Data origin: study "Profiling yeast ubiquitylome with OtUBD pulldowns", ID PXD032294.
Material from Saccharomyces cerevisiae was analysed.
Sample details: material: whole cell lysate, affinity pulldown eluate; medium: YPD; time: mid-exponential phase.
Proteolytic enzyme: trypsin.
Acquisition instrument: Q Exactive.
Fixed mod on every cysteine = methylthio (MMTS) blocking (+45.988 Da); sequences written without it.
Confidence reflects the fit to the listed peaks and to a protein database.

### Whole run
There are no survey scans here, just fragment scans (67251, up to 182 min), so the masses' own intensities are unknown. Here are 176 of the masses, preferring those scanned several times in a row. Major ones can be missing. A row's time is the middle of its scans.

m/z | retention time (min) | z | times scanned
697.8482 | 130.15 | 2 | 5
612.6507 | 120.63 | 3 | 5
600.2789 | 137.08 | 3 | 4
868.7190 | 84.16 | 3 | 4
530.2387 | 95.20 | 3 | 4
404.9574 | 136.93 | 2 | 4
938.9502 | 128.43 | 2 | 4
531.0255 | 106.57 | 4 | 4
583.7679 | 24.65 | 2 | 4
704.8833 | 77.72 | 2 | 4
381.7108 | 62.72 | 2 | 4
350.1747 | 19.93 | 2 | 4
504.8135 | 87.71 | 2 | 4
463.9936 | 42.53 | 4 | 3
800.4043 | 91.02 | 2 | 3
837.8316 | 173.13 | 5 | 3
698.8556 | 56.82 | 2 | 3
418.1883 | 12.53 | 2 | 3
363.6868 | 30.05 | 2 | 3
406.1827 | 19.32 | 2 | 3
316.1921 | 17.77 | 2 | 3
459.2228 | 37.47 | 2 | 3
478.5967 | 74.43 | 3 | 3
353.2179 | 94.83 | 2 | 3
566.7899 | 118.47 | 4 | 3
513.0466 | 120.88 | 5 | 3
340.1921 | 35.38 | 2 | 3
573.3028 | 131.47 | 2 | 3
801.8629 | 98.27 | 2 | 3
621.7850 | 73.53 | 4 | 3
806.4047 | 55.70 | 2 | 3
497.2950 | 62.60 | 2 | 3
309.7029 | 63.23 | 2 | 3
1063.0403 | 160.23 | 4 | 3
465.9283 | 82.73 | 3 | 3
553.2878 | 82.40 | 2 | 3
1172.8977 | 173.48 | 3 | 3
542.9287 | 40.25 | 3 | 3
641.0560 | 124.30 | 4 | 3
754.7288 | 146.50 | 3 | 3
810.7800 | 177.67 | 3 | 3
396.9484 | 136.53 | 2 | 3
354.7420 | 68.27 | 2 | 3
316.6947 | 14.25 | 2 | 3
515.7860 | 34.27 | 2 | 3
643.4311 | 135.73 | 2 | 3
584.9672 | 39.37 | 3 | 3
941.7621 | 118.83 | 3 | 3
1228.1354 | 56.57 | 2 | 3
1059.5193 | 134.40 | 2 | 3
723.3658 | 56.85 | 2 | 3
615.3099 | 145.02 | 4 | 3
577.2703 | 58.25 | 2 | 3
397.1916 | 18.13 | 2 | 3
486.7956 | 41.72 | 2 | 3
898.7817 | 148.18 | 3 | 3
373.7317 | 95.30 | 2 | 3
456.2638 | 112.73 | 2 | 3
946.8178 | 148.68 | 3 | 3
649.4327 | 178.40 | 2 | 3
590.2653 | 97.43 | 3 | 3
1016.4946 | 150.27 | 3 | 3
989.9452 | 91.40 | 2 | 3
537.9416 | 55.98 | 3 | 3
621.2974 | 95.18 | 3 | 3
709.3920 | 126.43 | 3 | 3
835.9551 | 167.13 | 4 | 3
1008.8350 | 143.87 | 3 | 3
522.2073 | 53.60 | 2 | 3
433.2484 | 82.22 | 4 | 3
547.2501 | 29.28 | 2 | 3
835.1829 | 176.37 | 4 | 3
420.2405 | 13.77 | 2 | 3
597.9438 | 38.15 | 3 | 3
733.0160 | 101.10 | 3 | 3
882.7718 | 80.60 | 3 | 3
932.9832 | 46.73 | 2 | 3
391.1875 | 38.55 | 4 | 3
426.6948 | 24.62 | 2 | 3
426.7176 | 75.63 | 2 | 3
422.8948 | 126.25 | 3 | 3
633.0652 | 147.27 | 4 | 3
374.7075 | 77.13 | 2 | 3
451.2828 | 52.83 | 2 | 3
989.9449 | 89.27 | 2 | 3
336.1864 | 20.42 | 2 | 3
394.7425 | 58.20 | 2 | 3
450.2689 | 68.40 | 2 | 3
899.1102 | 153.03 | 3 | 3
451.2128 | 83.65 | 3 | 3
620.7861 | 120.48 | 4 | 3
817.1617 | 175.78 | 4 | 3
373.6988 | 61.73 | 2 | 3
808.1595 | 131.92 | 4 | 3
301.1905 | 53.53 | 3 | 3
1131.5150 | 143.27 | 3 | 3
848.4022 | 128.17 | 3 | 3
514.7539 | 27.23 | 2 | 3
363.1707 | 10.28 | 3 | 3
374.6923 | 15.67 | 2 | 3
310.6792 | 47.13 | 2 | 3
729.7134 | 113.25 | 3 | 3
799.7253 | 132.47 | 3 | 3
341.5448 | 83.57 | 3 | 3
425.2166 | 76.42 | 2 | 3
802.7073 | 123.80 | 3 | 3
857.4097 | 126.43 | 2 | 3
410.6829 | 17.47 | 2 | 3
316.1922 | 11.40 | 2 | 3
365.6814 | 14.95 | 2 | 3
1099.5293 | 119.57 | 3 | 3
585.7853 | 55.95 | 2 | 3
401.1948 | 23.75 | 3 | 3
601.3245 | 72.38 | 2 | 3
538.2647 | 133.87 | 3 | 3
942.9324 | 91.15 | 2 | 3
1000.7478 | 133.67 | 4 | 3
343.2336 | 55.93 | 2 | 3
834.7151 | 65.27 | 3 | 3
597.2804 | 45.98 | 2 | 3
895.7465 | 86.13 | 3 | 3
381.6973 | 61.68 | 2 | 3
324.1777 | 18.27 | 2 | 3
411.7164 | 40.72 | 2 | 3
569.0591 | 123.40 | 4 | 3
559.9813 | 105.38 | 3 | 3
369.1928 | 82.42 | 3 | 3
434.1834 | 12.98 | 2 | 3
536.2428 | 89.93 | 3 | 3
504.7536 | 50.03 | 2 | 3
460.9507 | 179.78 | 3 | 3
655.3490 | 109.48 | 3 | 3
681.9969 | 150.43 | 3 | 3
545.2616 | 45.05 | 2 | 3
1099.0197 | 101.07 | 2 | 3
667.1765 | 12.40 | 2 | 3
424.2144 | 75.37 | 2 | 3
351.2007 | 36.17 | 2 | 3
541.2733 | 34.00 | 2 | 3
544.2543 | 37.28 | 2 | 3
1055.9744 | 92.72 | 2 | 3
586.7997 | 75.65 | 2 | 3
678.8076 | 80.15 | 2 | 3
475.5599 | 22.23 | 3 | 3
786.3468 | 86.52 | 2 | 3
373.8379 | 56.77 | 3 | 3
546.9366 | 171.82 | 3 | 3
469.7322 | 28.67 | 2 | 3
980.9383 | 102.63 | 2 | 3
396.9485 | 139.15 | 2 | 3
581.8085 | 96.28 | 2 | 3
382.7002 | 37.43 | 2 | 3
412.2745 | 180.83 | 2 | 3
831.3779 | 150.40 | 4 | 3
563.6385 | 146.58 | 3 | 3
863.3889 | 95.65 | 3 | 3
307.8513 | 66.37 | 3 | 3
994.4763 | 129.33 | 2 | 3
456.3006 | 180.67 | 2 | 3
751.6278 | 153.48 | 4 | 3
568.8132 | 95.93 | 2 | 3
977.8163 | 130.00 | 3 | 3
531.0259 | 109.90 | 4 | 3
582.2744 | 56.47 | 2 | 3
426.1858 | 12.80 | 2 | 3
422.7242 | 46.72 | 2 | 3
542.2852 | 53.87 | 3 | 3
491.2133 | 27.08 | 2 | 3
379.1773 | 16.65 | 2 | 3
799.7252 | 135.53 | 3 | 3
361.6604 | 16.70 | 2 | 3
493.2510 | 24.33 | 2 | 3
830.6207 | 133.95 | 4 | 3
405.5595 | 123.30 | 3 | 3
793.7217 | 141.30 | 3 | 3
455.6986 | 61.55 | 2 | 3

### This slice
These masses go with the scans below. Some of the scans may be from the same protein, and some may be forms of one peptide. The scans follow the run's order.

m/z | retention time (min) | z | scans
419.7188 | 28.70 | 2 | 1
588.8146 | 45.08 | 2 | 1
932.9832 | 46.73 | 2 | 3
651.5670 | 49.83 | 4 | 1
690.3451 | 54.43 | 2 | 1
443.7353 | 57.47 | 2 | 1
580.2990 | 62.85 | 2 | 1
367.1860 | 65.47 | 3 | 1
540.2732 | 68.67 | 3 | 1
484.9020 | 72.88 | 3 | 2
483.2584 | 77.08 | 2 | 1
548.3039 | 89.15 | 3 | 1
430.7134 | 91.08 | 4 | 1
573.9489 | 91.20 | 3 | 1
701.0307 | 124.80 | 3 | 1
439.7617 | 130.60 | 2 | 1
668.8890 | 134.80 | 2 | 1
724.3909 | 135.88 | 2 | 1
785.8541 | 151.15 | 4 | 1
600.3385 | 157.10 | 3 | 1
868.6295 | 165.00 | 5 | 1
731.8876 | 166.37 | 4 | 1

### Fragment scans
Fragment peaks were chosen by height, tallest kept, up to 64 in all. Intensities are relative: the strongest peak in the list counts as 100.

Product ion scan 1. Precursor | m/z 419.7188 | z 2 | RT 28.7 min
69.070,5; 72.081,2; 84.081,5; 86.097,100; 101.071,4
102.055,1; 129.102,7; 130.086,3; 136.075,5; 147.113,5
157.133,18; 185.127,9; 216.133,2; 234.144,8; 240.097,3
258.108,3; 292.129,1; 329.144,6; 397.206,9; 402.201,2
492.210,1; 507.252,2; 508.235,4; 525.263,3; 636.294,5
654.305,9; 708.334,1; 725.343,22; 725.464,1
Top hit: IAEQYSK
Reliability: almost certain, 99%
Ion assignments:
* 84.081 = immonium K-NH3
* 86.097 = immonium L/I
* 101.071 = immonium Q
* 102.055 = immonium E
* 129.102 = y1-H2O
* 130.086 = y1-NH3
* 136.075 = immonium Y
* 147.113 = y1
* 157.133 = a2
* 185.127 = b2
* 216.133 = y2-H2O
* 234.144 = y2
* 240.097 = EQ-H2O internal
* 258.108 = EQ internal
* 292.129 = QY internal
* 329.144 = AEQ internal
* 397.206 = y3
* 492.210 = AEQY internal
* 507.252 = y4-H2O
* 508.235 = y4-NH3
* 525.263 = y4
* 636.294 = y5-H2O
* 654.305 = y5
* 725.343 = y6

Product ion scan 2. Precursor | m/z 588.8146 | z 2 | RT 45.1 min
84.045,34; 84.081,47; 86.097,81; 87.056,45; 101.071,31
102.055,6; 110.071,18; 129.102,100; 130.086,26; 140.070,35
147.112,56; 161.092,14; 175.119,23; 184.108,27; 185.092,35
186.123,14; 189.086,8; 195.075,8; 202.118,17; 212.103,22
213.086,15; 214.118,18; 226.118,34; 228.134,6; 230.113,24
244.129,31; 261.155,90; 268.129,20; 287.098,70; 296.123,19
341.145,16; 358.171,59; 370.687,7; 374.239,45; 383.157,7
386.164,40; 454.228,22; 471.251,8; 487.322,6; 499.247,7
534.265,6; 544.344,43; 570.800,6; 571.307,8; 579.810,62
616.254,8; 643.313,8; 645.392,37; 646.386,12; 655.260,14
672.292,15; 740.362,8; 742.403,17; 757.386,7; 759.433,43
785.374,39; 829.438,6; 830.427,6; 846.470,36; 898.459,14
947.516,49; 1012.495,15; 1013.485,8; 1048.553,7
Top hit: QTTSNTGLLNK
Reliability: almost certain, 99%
Ion assignments:
* 84.045 = immonium Q-NH3
* 84.081 = immonium K-NH3
* 86.097 = immonium L/I
* 87.056 = immonium N
* 101.071 = a1
* 129.102 = y1-H2O
* 130.086 = y1-NH3
* 147.112 = y1
* 161.092 = TS-CO internal
* 189.086 = TS internal
* 202.118 = a2
* 212.103 = b2-H2O
* 213.086 = b2-NH3
* 228.134 = LN internal
* 230.113 = b2
* 244.129 = y2-NH3
* 261.155 = y2
* 374.239 = y3
* 487.322 = y4
* 544.344 = y5
* 579.810 = prec-H2O(2+)
* 616.254 = b6-NH3
* 645.392 = y6
* 672.292 = b7-H2O
* 742.403 = y7-NH3
* 759.433 = y7
* 785.374 = b8-H2O
* 829.438 = y8-NH3
* 846.470 = y8
* 898.459 = b9-H2O
* 947.516 = y9
* 1012.495 = b10-H2O
* 1013.485 = b10-NH3
* 1048.553 = y10

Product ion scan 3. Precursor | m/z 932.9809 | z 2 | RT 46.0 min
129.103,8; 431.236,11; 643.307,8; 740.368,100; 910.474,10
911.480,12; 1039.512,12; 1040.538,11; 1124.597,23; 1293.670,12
Top hit: RQTKYFSTIAYTETR
Reliability: about even, 60%
Other contenders: something unlisted (about even, 40%)
Ion assignments:
* 740.368 = y6
* 911.480 = b7

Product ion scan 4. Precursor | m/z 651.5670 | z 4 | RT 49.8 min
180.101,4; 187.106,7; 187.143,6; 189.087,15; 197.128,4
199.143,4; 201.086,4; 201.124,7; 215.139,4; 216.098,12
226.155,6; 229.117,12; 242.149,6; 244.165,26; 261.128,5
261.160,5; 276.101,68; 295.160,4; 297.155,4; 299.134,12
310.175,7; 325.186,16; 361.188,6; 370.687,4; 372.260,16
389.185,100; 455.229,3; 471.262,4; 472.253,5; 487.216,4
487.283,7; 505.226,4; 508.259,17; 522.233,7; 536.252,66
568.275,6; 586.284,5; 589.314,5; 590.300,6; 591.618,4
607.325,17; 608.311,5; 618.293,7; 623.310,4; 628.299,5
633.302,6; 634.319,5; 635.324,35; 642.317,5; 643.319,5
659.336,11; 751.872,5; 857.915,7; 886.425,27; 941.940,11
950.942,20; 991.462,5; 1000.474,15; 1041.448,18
Top hit: TSTNTVVEGPDSDERKDIGDDKPK
Reliability: highly likely, 90%
Ion assignments:
* 189.087 = b2
* 226.155 = y2-H2O
* 244.165 = y2
* 372.260 = y3
* 487.216 = b5-H2O
* 487.283 = y4
* 505.226 = b5
* 586.284 = b6-H2O
* 659.336 = y6
* 751.872 = y13(2+)
* 857.915 = y15(2+)
* 886.425 = y16(2+)
* 941.940 = y17-H2O(2+)
* 950.942 = y17(2+)
* 1000.474 = y18(2+)

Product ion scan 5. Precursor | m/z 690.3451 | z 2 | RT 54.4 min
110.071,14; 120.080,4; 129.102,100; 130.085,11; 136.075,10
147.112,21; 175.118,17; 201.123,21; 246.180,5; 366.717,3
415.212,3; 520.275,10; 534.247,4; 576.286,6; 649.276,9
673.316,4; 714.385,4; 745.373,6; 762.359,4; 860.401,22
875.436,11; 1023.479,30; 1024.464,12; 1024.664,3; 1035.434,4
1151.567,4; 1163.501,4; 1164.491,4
Top hit: DLKYDGNNDVVK
Reliability: almost certain, 99%
Ion assignments:
* 129.102 = y1-H2O
* 130.085 = y1-NH3
* 136.075 = immonium Y
* 147.112 = y1
* 201.123 = a2
* 246.180 = y2
* 520.275 = b4
* 576.286 = y10(2+)
* 745.373 = y7
* 860.401 = y8
* 1023.479 = y9
* 1035.434 = b9
* 1151.567 = y10

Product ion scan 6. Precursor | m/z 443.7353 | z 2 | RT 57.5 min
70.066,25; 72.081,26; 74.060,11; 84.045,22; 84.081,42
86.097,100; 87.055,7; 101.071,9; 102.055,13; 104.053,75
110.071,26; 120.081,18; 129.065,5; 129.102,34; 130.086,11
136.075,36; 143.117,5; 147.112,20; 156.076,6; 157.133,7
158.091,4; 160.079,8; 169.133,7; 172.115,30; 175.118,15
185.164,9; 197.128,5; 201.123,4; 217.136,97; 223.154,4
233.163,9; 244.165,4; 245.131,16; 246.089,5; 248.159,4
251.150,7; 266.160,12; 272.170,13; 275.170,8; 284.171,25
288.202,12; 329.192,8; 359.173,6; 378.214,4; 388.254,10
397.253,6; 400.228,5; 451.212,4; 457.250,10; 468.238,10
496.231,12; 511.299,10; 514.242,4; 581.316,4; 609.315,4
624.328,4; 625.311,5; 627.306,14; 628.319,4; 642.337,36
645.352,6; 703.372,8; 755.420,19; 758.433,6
Top hit: MLMNLHK
Reliability: almost certain, 99%
Ion assignments:
* 84.081 = immonium K-NH3
* 86.097 = immonium L/I
* 87.055 = immonium N
* 104.053 = immonium M
* 110.071 = immonium H
* 129.102 = y1-H2O
* 130.086 = y1-NH3
* 147.112 = y1
* 217.136 = a2
* 223.154 = LH-CO internal
* 245.131 = b2
* 246.089 = MN internal
* 251.150 = LH internal
* 266.160 = y2-H2O
* 284.171 = y2
* 359.173 = LMN internal
* 378.214 = y6(2+)
* 397.253 = y3
* 496.231 = MNLH internal
* 511.299 = y4
* 625.311 = y5-NH3
* 642.337 = y5
* 755.420 = y6

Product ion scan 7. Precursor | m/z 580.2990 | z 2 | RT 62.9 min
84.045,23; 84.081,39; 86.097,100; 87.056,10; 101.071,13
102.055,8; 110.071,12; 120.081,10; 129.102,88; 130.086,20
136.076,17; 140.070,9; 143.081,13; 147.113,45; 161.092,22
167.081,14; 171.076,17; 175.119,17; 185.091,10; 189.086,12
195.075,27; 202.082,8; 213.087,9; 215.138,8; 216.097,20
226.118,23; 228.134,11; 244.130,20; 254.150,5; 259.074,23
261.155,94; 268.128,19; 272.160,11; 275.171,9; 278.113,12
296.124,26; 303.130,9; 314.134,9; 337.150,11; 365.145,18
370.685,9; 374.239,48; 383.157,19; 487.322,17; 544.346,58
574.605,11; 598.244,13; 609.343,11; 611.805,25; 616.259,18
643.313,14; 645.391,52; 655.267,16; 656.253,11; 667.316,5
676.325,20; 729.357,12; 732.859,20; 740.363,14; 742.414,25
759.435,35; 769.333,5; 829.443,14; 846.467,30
Against scan 2, the neutral mass is about 17.03 Da lighter. Shared peaks include that scan's y1, y2, y3, y4, y5, y6, y7 and y8. Shifted by that mass: scan 2's b2 to 213.087.
Top hit: (-17.03)-QTTSNTGLLNK
Reliability: almost certain, 99%
Ion assignments:
* 84.045 = a1
* 84.081 = immonium K-NH3
* 86.097 = immonium L/I
* 87.056 = immonium N
* 101.071 = immonium Q
* 129.102 = y1-H2O
* 130.086 = y1-NH3
* 147.113 = y1
* 161.092 = TS-CO internal
* 171.076 = TS-H2O internal
* 185.091 = a2
* 189.086 = TS internal
* 195.075 = b2-H2O
* 202.082 = SN internal
* 213.087 = b2
* 216.097 = NT internal
* 228.134 = LN internal
* 244.130 = y2-NH3
* 254.150 = TGL-H2O internal
* 261.155 = y2
* 272.160 = TGL internal
* 296.124 = b3-H2O
* 303.130 = TSN internal
* 314.134 = b3
* 374.239 = y3
* 383.157 = b4-H2O
* 487.322 = y4
* 544.346 = y5
* 598.244 = b6-H2O
* 616.259 = b6
* 645.391 = y6
* 655.267 = b7-H2O
* 656.253 = b7-NH3
* 742.414 = y7-NH3
* 759.435 = y7
* 769.333 = b8-NH3
* 829.443 = y8-NH3
* 846.467 = y8

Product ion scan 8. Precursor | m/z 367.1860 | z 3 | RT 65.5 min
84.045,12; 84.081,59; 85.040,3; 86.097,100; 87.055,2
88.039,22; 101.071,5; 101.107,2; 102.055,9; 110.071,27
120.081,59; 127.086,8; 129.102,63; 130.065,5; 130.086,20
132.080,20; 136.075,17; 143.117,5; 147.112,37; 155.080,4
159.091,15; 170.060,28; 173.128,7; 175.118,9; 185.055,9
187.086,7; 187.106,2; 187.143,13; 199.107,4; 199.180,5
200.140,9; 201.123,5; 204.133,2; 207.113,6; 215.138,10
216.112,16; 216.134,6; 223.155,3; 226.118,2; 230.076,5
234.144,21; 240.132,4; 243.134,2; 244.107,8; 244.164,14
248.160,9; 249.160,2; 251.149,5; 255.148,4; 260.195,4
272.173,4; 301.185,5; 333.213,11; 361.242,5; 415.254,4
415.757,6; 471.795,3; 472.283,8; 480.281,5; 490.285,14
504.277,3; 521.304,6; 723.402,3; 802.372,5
Top hit: DNFDKFVSK
Reliability: almost certain, 99%
Ion assignments:
* 84.081 = immonium K-NH3
* 87.055 = immonium N
* 88.039 = a1
* 101.107 = immonium K
* 120.081 = immonium F
* 129.102 = y1-H2O
* 130.086 = y1-NH3
* 147.112 = y1
* 216.134 = y2-H2O
* 230.076 = b2
* 234.144 = y2
* 333.213 = y3
* 480.281 = y4
* 723.402 = y6

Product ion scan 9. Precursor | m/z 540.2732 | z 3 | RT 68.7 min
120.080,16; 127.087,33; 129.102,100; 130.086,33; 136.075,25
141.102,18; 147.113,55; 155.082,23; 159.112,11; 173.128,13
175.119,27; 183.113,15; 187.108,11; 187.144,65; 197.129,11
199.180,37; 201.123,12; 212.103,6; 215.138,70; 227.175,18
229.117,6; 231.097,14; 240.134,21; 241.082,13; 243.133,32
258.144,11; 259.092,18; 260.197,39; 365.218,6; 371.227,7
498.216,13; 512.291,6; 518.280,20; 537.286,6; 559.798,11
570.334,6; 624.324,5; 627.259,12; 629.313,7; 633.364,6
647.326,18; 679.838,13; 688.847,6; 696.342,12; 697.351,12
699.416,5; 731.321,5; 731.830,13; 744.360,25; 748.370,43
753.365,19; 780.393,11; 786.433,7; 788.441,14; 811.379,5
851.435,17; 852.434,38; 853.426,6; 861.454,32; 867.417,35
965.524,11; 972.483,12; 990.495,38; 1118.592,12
Top hit: IEEEKELTEEELK
Reliability: almost certain, 99%
Ion assignments:
* 129.102 = y1-H2O
* 130.086 = y1-NH3
* 147.113 = y1
* 215.138 = a2
* 243.133 = b2
* 260.197 = y2
* 371.227 = y3-H2O
* 518.280 = y4
* 559.798 = y9(2+)
* 624.324 = y10(2+)
* 629.313 = b5
* 647.326 = y5
* 679.838 = y11-H2O(2+)
* 688.847 = y11(2+)
* 744.360 = y12-H2O(2+)
* 748.370 = y6
* 753.365 = y12(2+)
* 853.426 = b7-H2O
* 861.454 = y7
* 972.483 = b8
* 990.495 = y8
* 1118.592 = y9

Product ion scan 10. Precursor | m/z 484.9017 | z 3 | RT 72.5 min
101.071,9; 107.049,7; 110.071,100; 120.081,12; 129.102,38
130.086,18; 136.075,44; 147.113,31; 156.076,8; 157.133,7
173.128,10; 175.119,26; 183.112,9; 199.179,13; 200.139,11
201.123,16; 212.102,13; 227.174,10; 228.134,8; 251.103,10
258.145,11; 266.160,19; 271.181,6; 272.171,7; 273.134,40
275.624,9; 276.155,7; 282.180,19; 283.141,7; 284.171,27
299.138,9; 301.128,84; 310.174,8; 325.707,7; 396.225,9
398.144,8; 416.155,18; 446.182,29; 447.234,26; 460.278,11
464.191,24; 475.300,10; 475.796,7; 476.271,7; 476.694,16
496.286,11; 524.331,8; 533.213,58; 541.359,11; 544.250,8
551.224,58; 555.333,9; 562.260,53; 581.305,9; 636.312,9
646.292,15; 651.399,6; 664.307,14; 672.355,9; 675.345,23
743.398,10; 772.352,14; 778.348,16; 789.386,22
Top hit: HYYSLNIDYHK
Reliability: almost certain, 99%
Ion assignments:
* 110.071 = immonium H
* 129.102 = y1-H2O
* 130.086 = y1-NH3
* 136.075 = immonium Y
* 147.113 = y1
* 173.128 = SL-CO internal
* 183.112 = SL-H2O internal
* 200.139 = LN-CO internal
* 201.123 = SL internal
* 228.134 = LN internal
* 251.103 = YS internal
* 266.160 = y2-H2O
* 273.134 = a2
* 284.171 = y2
* 301.128 = b2
* 416.155 = DYH internal
* 446.182 = b3-H2O
* 447.234 = y3
* 464.191 = b3
* 533.213 = b4-H2O
* 544.250 = y4-H2O
* 551.224 = b4
* 562.260 = y4
* 636.312 = a5
* 646.292 = b5-H2O
* 664.307 = b5
* 675.345 = y5
* 778.348 = b6
* 789.386 = y6

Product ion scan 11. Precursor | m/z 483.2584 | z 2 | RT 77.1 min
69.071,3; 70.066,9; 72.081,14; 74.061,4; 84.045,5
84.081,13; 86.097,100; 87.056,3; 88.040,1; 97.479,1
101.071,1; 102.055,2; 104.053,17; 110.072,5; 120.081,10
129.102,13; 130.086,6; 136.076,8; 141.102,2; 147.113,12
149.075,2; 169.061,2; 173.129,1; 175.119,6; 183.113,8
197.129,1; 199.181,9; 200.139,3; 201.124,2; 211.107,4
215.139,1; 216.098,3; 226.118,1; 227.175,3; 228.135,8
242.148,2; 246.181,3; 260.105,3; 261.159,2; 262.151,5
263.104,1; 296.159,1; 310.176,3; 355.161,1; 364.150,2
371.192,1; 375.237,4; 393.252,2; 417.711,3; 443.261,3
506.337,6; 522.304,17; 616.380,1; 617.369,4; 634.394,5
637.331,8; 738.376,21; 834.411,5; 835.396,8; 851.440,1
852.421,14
Top hit: INTDFISR
Reliability: almost certain, 99%
Ion assignments:
* 74.061 = immonium T
* 86.097 = immonium L/I
* 87.056 = immonium N
* 88.040 = immonium D
* 120.081 = immonium F
* 173.129 = IS-CO internal
* 175.119 = y1
* 183.113 = IS-H2O internal
* 200.139 = a2
* 201.124 = IS internal
* 211.107 = b2-NH3
* 216.098 = NT internal
* 228.135 = b2
* 261.159 = FI internal
* 262.151 = y2
* 263.104 = DF internal
* 364.150 = TDF internal
* 375.237 = y3
* 417.711 = y7-H2O(2+)
* 522.304 = y4
* 637.331 = y5
* 738.376 = y6
* 834.411 = y7-H2O
* 835.396 = y7-NH3
* 852.421 = y7

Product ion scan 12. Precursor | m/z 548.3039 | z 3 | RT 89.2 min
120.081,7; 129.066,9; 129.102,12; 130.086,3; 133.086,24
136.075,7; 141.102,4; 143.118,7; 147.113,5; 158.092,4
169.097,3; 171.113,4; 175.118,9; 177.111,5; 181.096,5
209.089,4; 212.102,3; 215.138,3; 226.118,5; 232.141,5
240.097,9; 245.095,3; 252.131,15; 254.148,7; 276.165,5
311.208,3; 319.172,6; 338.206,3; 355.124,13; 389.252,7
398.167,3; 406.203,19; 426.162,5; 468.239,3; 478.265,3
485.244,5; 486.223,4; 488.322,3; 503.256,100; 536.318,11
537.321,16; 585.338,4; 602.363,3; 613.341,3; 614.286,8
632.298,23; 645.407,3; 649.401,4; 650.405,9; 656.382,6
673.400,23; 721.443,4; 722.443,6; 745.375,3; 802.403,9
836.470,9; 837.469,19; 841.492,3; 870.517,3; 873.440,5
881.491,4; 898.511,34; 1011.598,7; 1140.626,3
Top hit: APAIIFIDELDAIGGK
Reliability: about even, 55%
Other contenders: something unlisted (about even, 45%)
Ion assignments:
* 120.081 = immonium F
* 129.102 = y1-H2O
* 130.086 = y1-NH3
* 141.102 = a2
* 147.113 = y1
* 169.097 = b2
* 673.400 = y7
* 841.492 = b8

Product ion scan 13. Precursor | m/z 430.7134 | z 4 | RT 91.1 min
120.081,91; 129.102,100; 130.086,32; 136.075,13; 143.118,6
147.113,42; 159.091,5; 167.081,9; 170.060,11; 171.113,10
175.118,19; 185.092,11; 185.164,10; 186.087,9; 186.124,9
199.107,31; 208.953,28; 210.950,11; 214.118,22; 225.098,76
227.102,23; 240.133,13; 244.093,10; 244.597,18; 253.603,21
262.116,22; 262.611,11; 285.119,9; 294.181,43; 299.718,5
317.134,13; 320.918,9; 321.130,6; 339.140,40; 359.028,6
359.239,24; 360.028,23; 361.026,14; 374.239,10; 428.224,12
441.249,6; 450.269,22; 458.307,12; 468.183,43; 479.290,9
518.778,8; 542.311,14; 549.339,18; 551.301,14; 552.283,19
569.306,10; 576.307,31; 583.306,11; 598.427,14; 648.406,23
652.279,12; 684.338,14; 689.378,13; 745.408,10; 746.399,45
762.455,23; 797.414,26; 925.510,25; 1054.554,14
Top hit: SHNETPEKLDQFFK
Reliability: almost certain, 99%
Ion assignments:
* 120.081 = immonium F
* 129.102 = y1-H2O
* 130.086 = y1-NH3
* 147.113 = y1
* 171.113 = TP-CO internal
* 199.107 = TP internal
* 225.098 = b2
* 227.102 = PE internal
* 244.093 = NE internal
* 285.119 = b5(2+)
* 294.181 = y2
* 321.130 = b3-H2O
* 339.140 = b3
* 441.249 = y3
* 468.183 = b4
* 518.778 = y8-H2O(2+)
* 552.283 = y4-NH3
* 569.306 = y4
* 576.307 = y9(2+)
* 583.306 = PEKLD internal
* 684.338 = y5
* 797.414 = y6
* 925.510 = y7
* 1054.554 = y8

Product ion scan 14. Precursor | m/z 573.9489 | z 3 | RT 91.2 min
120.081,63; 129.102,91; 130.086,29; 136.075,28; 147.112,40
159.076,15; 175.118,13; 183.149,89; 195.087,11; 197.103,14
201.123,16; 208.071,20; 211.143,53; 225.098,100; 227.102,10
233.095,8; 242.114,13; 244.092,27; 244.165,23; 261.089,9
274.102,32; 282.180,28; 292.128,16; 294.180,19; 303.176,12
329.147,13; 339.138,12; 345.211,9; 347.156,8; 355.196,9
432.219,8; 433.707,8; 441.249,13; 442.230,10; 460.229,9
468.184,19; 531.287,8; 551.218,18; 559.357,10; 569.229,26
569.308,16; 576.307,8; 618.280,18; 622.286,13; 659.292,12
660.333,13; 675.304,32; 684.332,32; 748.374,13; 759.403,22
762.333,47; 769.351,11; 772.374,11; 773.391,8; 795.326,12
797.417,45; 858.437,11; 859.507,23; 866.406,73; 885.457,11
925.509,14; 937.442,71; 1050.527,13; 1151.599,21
Same neutral mass as scan 13, in a different charge state and at about the same time. Shared peaks include that scan's y1, y2, y3, y4, y5, y6, y7 and y9(2+).
Top hit: SHNETPEKLDQFFK
Reliability: almost certain, 99%
Ion assignments:
* 120.081 = immonium F
* 129.102 = y1-H2O
* 130.086 = y1-NH3
* 147.112 = y1
* 197.103 = a2
* 225.098 = b2
* 294.180 = y2
* 339.138 = b3
* 355.196 = PEK internal
* 441.249 = y3
* 468.184 = b4
* 551.218 = b5-H2O
* 569.229 = b5
* 569.308 = y4
* 576.307 = y9(2+)
* 684.332 = y5
* 748.374 = y12(2+)
* 795.326 = b7
* 797.417 = y6
* 925.509 = y7
* 1151.599 = y9
Another precursor seems to contribute: TGDIVEWTPK (2+, m/z 573.30): b2 159.076, y2 244.165, b3 274.102, y3 345.211, y4 531.287, y5 660.333, y6 759.403

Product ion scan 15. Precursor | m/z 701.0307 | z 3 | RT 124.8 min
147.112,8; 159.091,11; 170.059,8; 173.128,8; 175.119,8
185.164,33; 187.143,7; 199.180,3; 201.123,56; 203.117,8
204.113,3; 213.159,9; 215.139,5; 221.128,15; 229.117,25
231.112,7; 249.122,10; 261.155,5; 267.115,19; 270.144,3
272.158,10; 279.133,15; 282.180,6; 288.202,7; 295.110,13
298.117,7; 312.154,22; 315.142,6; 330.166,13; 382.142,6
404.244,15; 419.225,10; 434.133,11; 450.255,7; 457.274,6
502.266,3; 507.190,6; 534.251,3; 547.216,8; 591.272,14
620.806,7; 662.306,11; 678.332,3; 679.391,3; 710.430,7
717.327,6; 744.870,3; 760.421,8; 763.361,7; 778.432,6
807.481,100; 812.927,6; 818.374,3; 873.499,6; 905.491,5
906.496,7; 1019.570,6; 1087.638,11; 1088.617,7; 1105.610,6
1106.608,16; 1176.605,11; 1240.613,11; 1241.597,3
Top hit: DLTFTGLIGM(+15.99)NDPPRPNVK
Reliability: highly likely, 90%
Ion assignments:
* 147.112 = y1
* 187.143 = LT-CO internal
* 201.123 = a2
* 215.139 = LT internal
* 221.128 = TF-CO internal
* 229.117 = b2
* 231.112 = TF-H2O internal
* 249.122 = TF internal
* 272.158 = TGL internal
* 312.154 = b3-H2O
* 330.166 = b3
* 404.244 = y7(2+)
* 419.225 = FTGL internal
* 434.133 = GM(+15.99)ND internal
* 457.274 = y4
* 620.806 = y11(2+)
* 710.430 = y6
* 807.481 = y7
* 812.927 = y15(2+)
* 905.491 = y8-NH3
* 1176.605 = y11-CH4SO
* 1240.613 = y11

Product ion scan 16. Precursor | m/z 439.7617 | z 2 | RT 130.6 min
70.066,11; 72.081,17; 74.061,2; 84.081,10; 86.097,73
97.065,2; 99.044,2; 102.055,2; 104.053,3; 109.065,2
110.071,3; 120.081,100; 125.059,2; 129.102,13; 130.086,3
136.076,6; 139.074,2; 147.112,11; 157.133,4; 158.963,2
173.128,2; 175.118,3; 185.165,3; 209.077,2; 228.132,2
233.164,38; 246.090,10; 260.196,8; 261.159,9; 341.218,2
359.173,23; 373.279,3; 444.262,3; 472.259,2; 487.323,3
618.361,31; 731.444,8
Top hit: FLMNLLK
Reliability: more likely than not, 75%
Other contenders: FIMNILK (less likely, 20%)
Ion assignments for the leading candidate:
* 84.081 = immonium K-NH3
* 86.097 = immonium L/I
* 104.053 = immonium M
* 120.081 = immonium F
* 129.102 = y1-H2O
* 130.086 = y1-NH3
* 147.112 = y1
* 228.132 = NL internal
* 233.164 = a2
* 246.090 = MN internal
* 260.196 = y2
* 261.159 = b2
* 341.218 = NLL internal
* 359.173 = LMN internal
* 373.279 = y3
* 472.259 = LMNL internal
* 487.323 = y4
* 618.361 = y5
* 731.444 = y6

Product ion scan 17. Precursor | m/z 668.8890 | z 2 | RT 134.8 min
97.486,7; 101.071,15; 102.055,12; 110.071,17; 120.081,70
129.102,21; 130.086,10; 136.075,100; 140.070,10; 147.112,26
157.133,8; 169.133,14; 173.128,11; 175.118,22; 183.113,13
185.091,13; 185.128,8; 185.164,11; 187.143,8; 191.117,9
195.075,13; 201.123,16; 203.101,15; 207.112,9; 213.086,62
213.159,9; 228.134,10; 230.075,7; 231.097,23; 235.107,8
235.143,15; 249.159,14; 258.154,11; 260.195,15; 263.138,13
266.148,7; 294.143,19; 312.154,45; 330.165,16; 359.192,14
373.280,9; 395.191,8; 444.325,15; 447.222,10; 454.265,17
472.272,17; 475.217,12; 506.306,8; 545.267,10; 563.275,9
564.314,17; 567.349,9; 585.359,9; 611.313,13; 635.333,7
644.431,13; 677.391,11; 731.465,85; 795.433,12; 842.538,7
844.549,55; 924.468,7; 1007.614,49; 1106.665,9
Top hit: ETVYISSIALLK
Reliability: almost certain, 99%
Ion assignments:
* 102.055 = a1
* 129.102 = y1-H2O
* 130.086 = y1-NH3
* 136.075 = immonium Y
* 147.112 = y1
* 157.133 = IA-CO internal
* 173.128 = TV-CO internal
* 183.113 = TV-H2O internal
* 185.128 = IA internal
* 201.123 = TV internal
* 203.101 = a2
* 213.086 = b2-H2O
* 231.097 = b2
* 235.143 = VY-CO internal
* 260.195 = y2
* 263.138 = VY internal
* 312.154 = b3-H2O
* 330.165 = b3
* 359.192 = SSIA internal
* 373.280 = y3
* 475.217 = b4-H2O
* 644.431 = y6
* 731.465 = y7
* 844.549 = y8
* 1007.614 = y9
* 1106.665 = y10

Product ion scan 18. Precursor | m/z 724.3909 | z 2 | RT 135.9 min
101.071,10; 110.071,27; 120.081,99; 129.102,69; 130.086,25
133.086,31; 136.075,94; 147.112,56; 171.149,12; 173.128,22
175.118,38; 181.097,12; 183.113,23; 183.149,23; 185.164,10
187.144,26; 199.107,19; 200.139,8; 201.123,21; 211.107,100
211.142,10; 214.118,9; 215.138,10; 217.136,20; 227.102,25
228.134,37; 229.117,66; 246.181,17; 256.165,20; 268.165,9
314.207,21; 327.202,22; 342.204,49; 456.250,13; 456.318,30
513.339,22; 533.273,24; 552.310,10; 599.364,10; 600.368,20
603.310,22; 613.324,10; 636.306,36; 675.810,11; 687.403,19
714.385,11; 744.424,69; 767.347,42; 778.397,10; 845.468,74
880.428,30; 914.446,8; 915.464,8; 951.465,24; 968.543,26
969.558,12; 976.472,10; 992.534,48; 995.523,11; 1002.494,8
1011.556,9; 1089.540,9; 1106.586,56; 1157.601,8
Top hit: (+42.01)-SVINFTGSSGPLVK
Reliability: almost certain, 99%
Ion assignments:
* 120.081 = immonium F
* 129.102 = y1-H2O
* 130.086 = y1-NH3
* 147.112 = y1
* 183.149 = PL-CO internal
* 200.139 = IN-CO internal
* 201.123 = a2
* 211.107 = b2-H2O
* 211.142 = PL internal
* 228.134 = IN internal
* 229.117 = b2
* 246.181 = y2
* 268.165 = GPL internal
* 314.207 = a3
* 327.202 = VIN internal
* 342.204 = b3
* 456.250 = b4
* 456.318 = y4
* 513.339 = y5
* 600.368 = y6
* 603.310 = b5
* 687.403 = y7
* 744.424 = y8
* 845.468 = y9
* 992.534 = y10
* 1089.540 = b11
* 1106.586 = y11

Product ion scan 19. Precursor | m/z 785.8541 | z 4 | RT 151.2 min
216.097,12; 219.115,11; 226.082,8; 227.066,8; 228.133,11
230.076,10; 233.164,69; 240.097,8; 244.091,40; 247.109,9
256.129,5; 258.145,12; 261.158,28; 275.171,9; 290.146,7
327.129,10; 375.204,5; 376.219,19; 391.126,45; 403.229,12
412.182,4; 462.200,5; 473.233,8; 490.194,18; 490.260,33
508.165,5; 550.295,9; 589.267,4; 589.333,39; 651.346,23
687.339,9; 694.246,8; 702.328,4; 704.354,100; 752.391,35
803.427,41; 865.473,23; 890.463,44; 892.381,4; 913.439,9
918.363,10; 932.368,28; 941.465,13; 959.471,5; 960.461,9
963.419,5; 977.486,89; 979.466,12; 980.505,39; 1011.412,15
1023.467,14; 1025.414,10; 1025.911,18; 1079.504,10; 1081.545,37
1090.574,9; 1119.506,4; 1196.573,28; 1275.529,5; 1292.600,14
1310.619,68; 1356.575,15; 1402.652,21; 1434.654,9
Top hit: DQM(+15.99)VVGWYHSHPGFGCWLSSVDVNTQK picked at isotope +1
Reliability: almost certain, 99%
Ion assignments:
* 216.097 = a2
* 219.115 = M(+15.99)V-CO internal
* 226.082 = b2-H2O
* 227.066 = b2-NH3
* 244.091 = b2
* 247.109 = M(+15.99)V internal
* 258.145 = y2-NH3
* 275.171 = y2
* 327.129 = b3-CH4SO
* 376.219 = y3
* 391.126 = b3
* 462.200 = a4
* 473.233 = y4-NH3
* 490.194 = b4
* 490.260 = y4
* 508.165 = PGFGC internal
* 589.267 = b5
* 589.333 = y5
* 687.339 = y6-NH3
* 694.246 = PGFGCW internal
* 704.354 = y6
* 803.427 = y7
* 890.463 = y8
* 932.368 = b16(2+)
* 959.471 = y9-H2O
* 960.461 = y9-NH3
* 977.486 = y9
* 1025.414 = b17(2+)
* 1025.911 = b17(2+) isotope
* 1090.574 = y10
* 1356.575 = b11

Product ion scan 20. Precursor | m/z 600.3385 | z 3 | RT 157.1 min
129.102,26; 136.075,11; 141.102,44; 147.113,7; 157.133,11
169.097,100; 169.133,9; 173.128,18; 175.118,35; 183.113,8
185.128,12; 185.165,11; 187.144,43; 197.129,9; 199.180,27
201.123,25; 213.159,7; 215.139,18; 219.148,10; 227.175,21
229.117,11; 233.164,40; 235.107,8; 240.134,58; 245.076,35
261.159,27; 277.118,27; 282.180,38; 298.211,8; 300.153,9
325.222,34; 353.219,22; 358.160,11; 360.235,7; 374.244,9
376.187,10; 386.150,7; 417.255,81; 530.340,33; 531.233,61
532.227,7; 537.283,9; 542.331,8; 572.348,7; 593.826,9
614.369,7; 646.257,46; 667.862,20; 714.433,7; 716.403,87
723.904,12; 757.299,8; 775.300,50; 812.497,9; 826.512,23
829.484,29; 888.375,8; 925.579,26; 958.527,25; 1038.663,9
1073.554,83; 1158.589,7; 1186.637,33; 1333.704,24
Top hit: APAIIFIDELDAIGGKR
Reliability: almost certain, 99%
Ion assignments:
* 141.102 = a2
* 157.133 = AI-CO internal
* 169.097 = b2
* 175.118 = y1
* 185.128 = AI internal
* 199.180 = II-CO internal
* 201.123 = ID-CO internal
* 227.175 = II internal
* 229.117 = ID internal
* 233.164 = IF-CO internal
* 240.134 = b3
* 245.076 = DE internal
* 261.159 = IF internal
* 282.180 = PAI internal
* 298.211 = AII internal
* 300.153 = LDA internal
* 325.222 = a4
* 353.219 = b4
* 358.160 = IDE internal
* 360.235 = y3
* 374.244 = IIF internal
* 376.187 = FID internal
* 417.255 = y4
* 530.340 = y5
* 537.283 = y10(2+)
* 542.331 = PAIIF internal
* 593.826 = y11(2+)
* 716.403 = y7
* 723.904 = y13(2+)
* 829.484 = y8
* 958.527 = y9
* 1073.554 = y10
* 1186.637 = y11
* 1333.704 = y12

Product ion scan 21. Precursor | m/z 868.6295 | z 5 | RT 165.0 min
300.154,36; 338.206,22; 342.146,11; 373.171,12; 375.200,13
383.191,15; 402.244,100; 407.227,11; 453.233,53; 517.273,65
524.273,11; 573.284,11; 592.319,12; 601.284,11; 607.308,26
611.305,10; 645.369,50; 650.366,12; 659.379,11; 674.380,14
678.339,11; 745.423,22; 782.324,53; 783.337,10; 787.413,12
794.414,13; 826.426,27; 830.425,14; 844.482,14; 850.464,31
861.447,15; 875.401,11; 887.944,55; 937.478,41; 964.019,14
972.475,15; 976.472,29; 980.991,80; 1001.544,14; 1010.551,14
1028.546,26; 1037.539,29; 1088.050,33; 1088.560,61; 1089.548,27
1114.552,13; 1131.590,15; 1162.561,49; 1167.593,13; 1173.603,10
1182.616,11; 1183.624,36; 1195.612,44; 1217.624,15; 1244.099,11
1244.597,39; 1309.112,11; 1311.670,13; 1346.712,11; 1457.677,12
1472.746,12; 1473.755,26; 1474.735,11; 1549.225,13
Top hit: EILDATAEALSKPSPSLEYCTLSVDEALEKLDTDKN(+0.98)GGLR
Reliability: highly likely, 90%
Ion assignments:
* 300.154 = LDA internal
* 338.206 = b3-H2O
* 373.171 = ATAE internal
* 402.244 = y4
* 453.233 = b4-H2O
* 517.273 = y5
* 524.273 = b5-H2O
* 611.305 = PSPSLE internal
* 645.369 = y6
* 830.425 = y15(2+)
* 861.447 = y8
* 887.944 = y16(2+)
* 937.478 = y17(2+)
* 972.475 = y18-NH3(2+)
* 976.472 = y9
* 980.991 = y18(2+)
* 1028.546 = y19-H2O(2+)
* 1037.539 = y19(2+)
* 1088.050 = y20(2+)
* 1088.560 = y20(2+) isotope
* 1089.548 = y10
* 1114.552 = b11
* 1162.561 = y21(2+)
* 1217.624 = y11
* 1244.099 = y22(2+)
* 1346.712 = y12
* 1549.225 = y28(2+)

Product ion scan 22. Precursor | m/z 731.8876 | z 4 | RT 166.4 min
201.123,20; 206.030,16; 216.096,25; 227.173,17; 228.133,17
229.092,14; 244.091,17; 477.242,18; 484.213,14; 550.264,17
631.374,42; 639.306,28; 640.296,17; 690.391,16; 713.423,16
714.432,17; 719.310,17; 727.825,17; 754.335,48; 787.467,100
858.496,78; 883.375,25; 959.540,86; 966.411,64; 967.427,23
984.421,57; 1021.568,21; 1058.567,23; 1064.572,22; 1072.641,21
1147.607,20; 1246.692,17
Top hit: HLSETADETLENNIVSVLTAGVNSVAIK
Reliability: highly likely, 90%
Ion assignments:
* 201.123 = LS internal
* 216.096 = EN-CO internal
* 228.133 = NI internal
* 229.092 = NN internal
* 244.091 = EN internal
* 550.264 = b5-H2O
* 631.374 = y6
* 639.306 = b6
* 713.423 = y7-NH3
* 719.310 = b13-NH3(2+)
* 727.825 = b13(2+)
* 754.335 = b7
* 787.467 = y8
* 858.496 = y9
* 883.375 = b8
* 959.540 = y10
* 966.411 = b9-H2O
* 984.421 = b9
* 1021.568 = y20(2+)
* 1072.641 = y11

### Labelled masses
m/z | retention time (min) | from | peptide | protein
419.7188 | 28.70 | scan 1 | IAEQYSK | RPN11
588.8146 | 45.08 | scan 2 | QTTSNTGLLNK | RPN11
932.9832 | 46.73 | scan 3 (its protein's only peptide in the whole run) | RQTKYFSTIAYTETR (uncertain) | YOR008W-B, if the peptide is right (rests on one peptide)
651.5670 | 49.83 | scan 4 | TSTNTVVEGPDSDERKDIGDDKPK | YME1
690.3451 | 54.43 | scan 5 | DLKYDGNNDVVK | APL5
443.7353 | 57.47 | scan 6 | MLMNLHK | RPN11
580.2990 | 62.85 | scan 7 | (-17.03)-QTTSNTGLLNK | RPN11
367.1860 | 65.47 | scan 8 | DNFDKFVSK | APL5
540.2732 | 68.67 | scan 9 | IEEEKELTEEELK | RPN11
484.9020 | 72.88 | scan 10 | HYYSLNIDYHK | RPN11
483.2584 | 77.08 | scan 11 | INTDFISR | APL5
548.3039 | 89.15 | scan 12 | APAIIFIDELDAIGGK (uncertain) | YME1, if the peptide is right
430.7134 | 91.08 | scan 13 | SHNETPEKLDQFFK | APL5
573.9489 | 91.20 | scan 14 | SHNETPEKLDQFFK | APL5
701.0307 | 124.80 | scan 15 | DLTFTGLIGM(+15.99)NDPPRPNVK | PMR1
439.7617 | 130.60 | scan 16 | FLMNLLK (I or L uncertain) | LRG1 (or a close relative)
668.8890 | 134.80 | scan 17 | ETVYISSIALLK | RPN11
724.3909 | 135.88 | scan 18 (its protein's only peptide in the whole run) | (+42.01)-SVINFTGSSGPLVK | TRP1 (rests on one peptide)
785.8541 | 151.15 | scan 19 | DQM(+15.99)VVGWYHSHPGFGCWLSSVDVNTQK picked at isotope +1 | RPN11
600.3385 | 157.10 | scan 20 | APAIIFIDELDAIGGKR | YME1
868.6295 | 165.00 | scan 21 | EILDATAEALSKPSPSLEYCTLSVDEALEKLDTDKN(+0.98)GGLR | PMR1
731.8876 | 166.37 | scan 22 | HLSETADETLENNIVSVLTAGVNSVAIK | RPN11

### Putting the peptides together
- Scans 1, 2, 6, 7, 9, 10, 17, 19 and 22: 8 peptides of Ubiquitin carboxyl-terminal hydrolase RPN11 (RPN11, P43588). These scans cover residues 25-36, 101-127, 172-182, 195-205, 212-218, 247-253, 255-267 and 279-306 of its 306 residues.
- Scans 4 and 20: 2 peptides of Mitochondrial inner membrane i-AAA protease supercomplex subunit YME1 (YME1, P32795). These scans cover residues 373-389 and 717-740 of its 747 residues. Scan 12 may belong here too.
- Scans 5, 8, 11, 13 and 14: 4 peptides of AP-3 complex subunit delta (APL5, Q08951). These scans cover residues 36-49, 131-142, 198-206 and 344-351 of its 932 residues.
- Scans 15 and 21: 2 peptides of Calcium-transporting ATPase 1 (PMR1, P13586). These scans cover residues 20-59 and 569-587 of its 950 residues.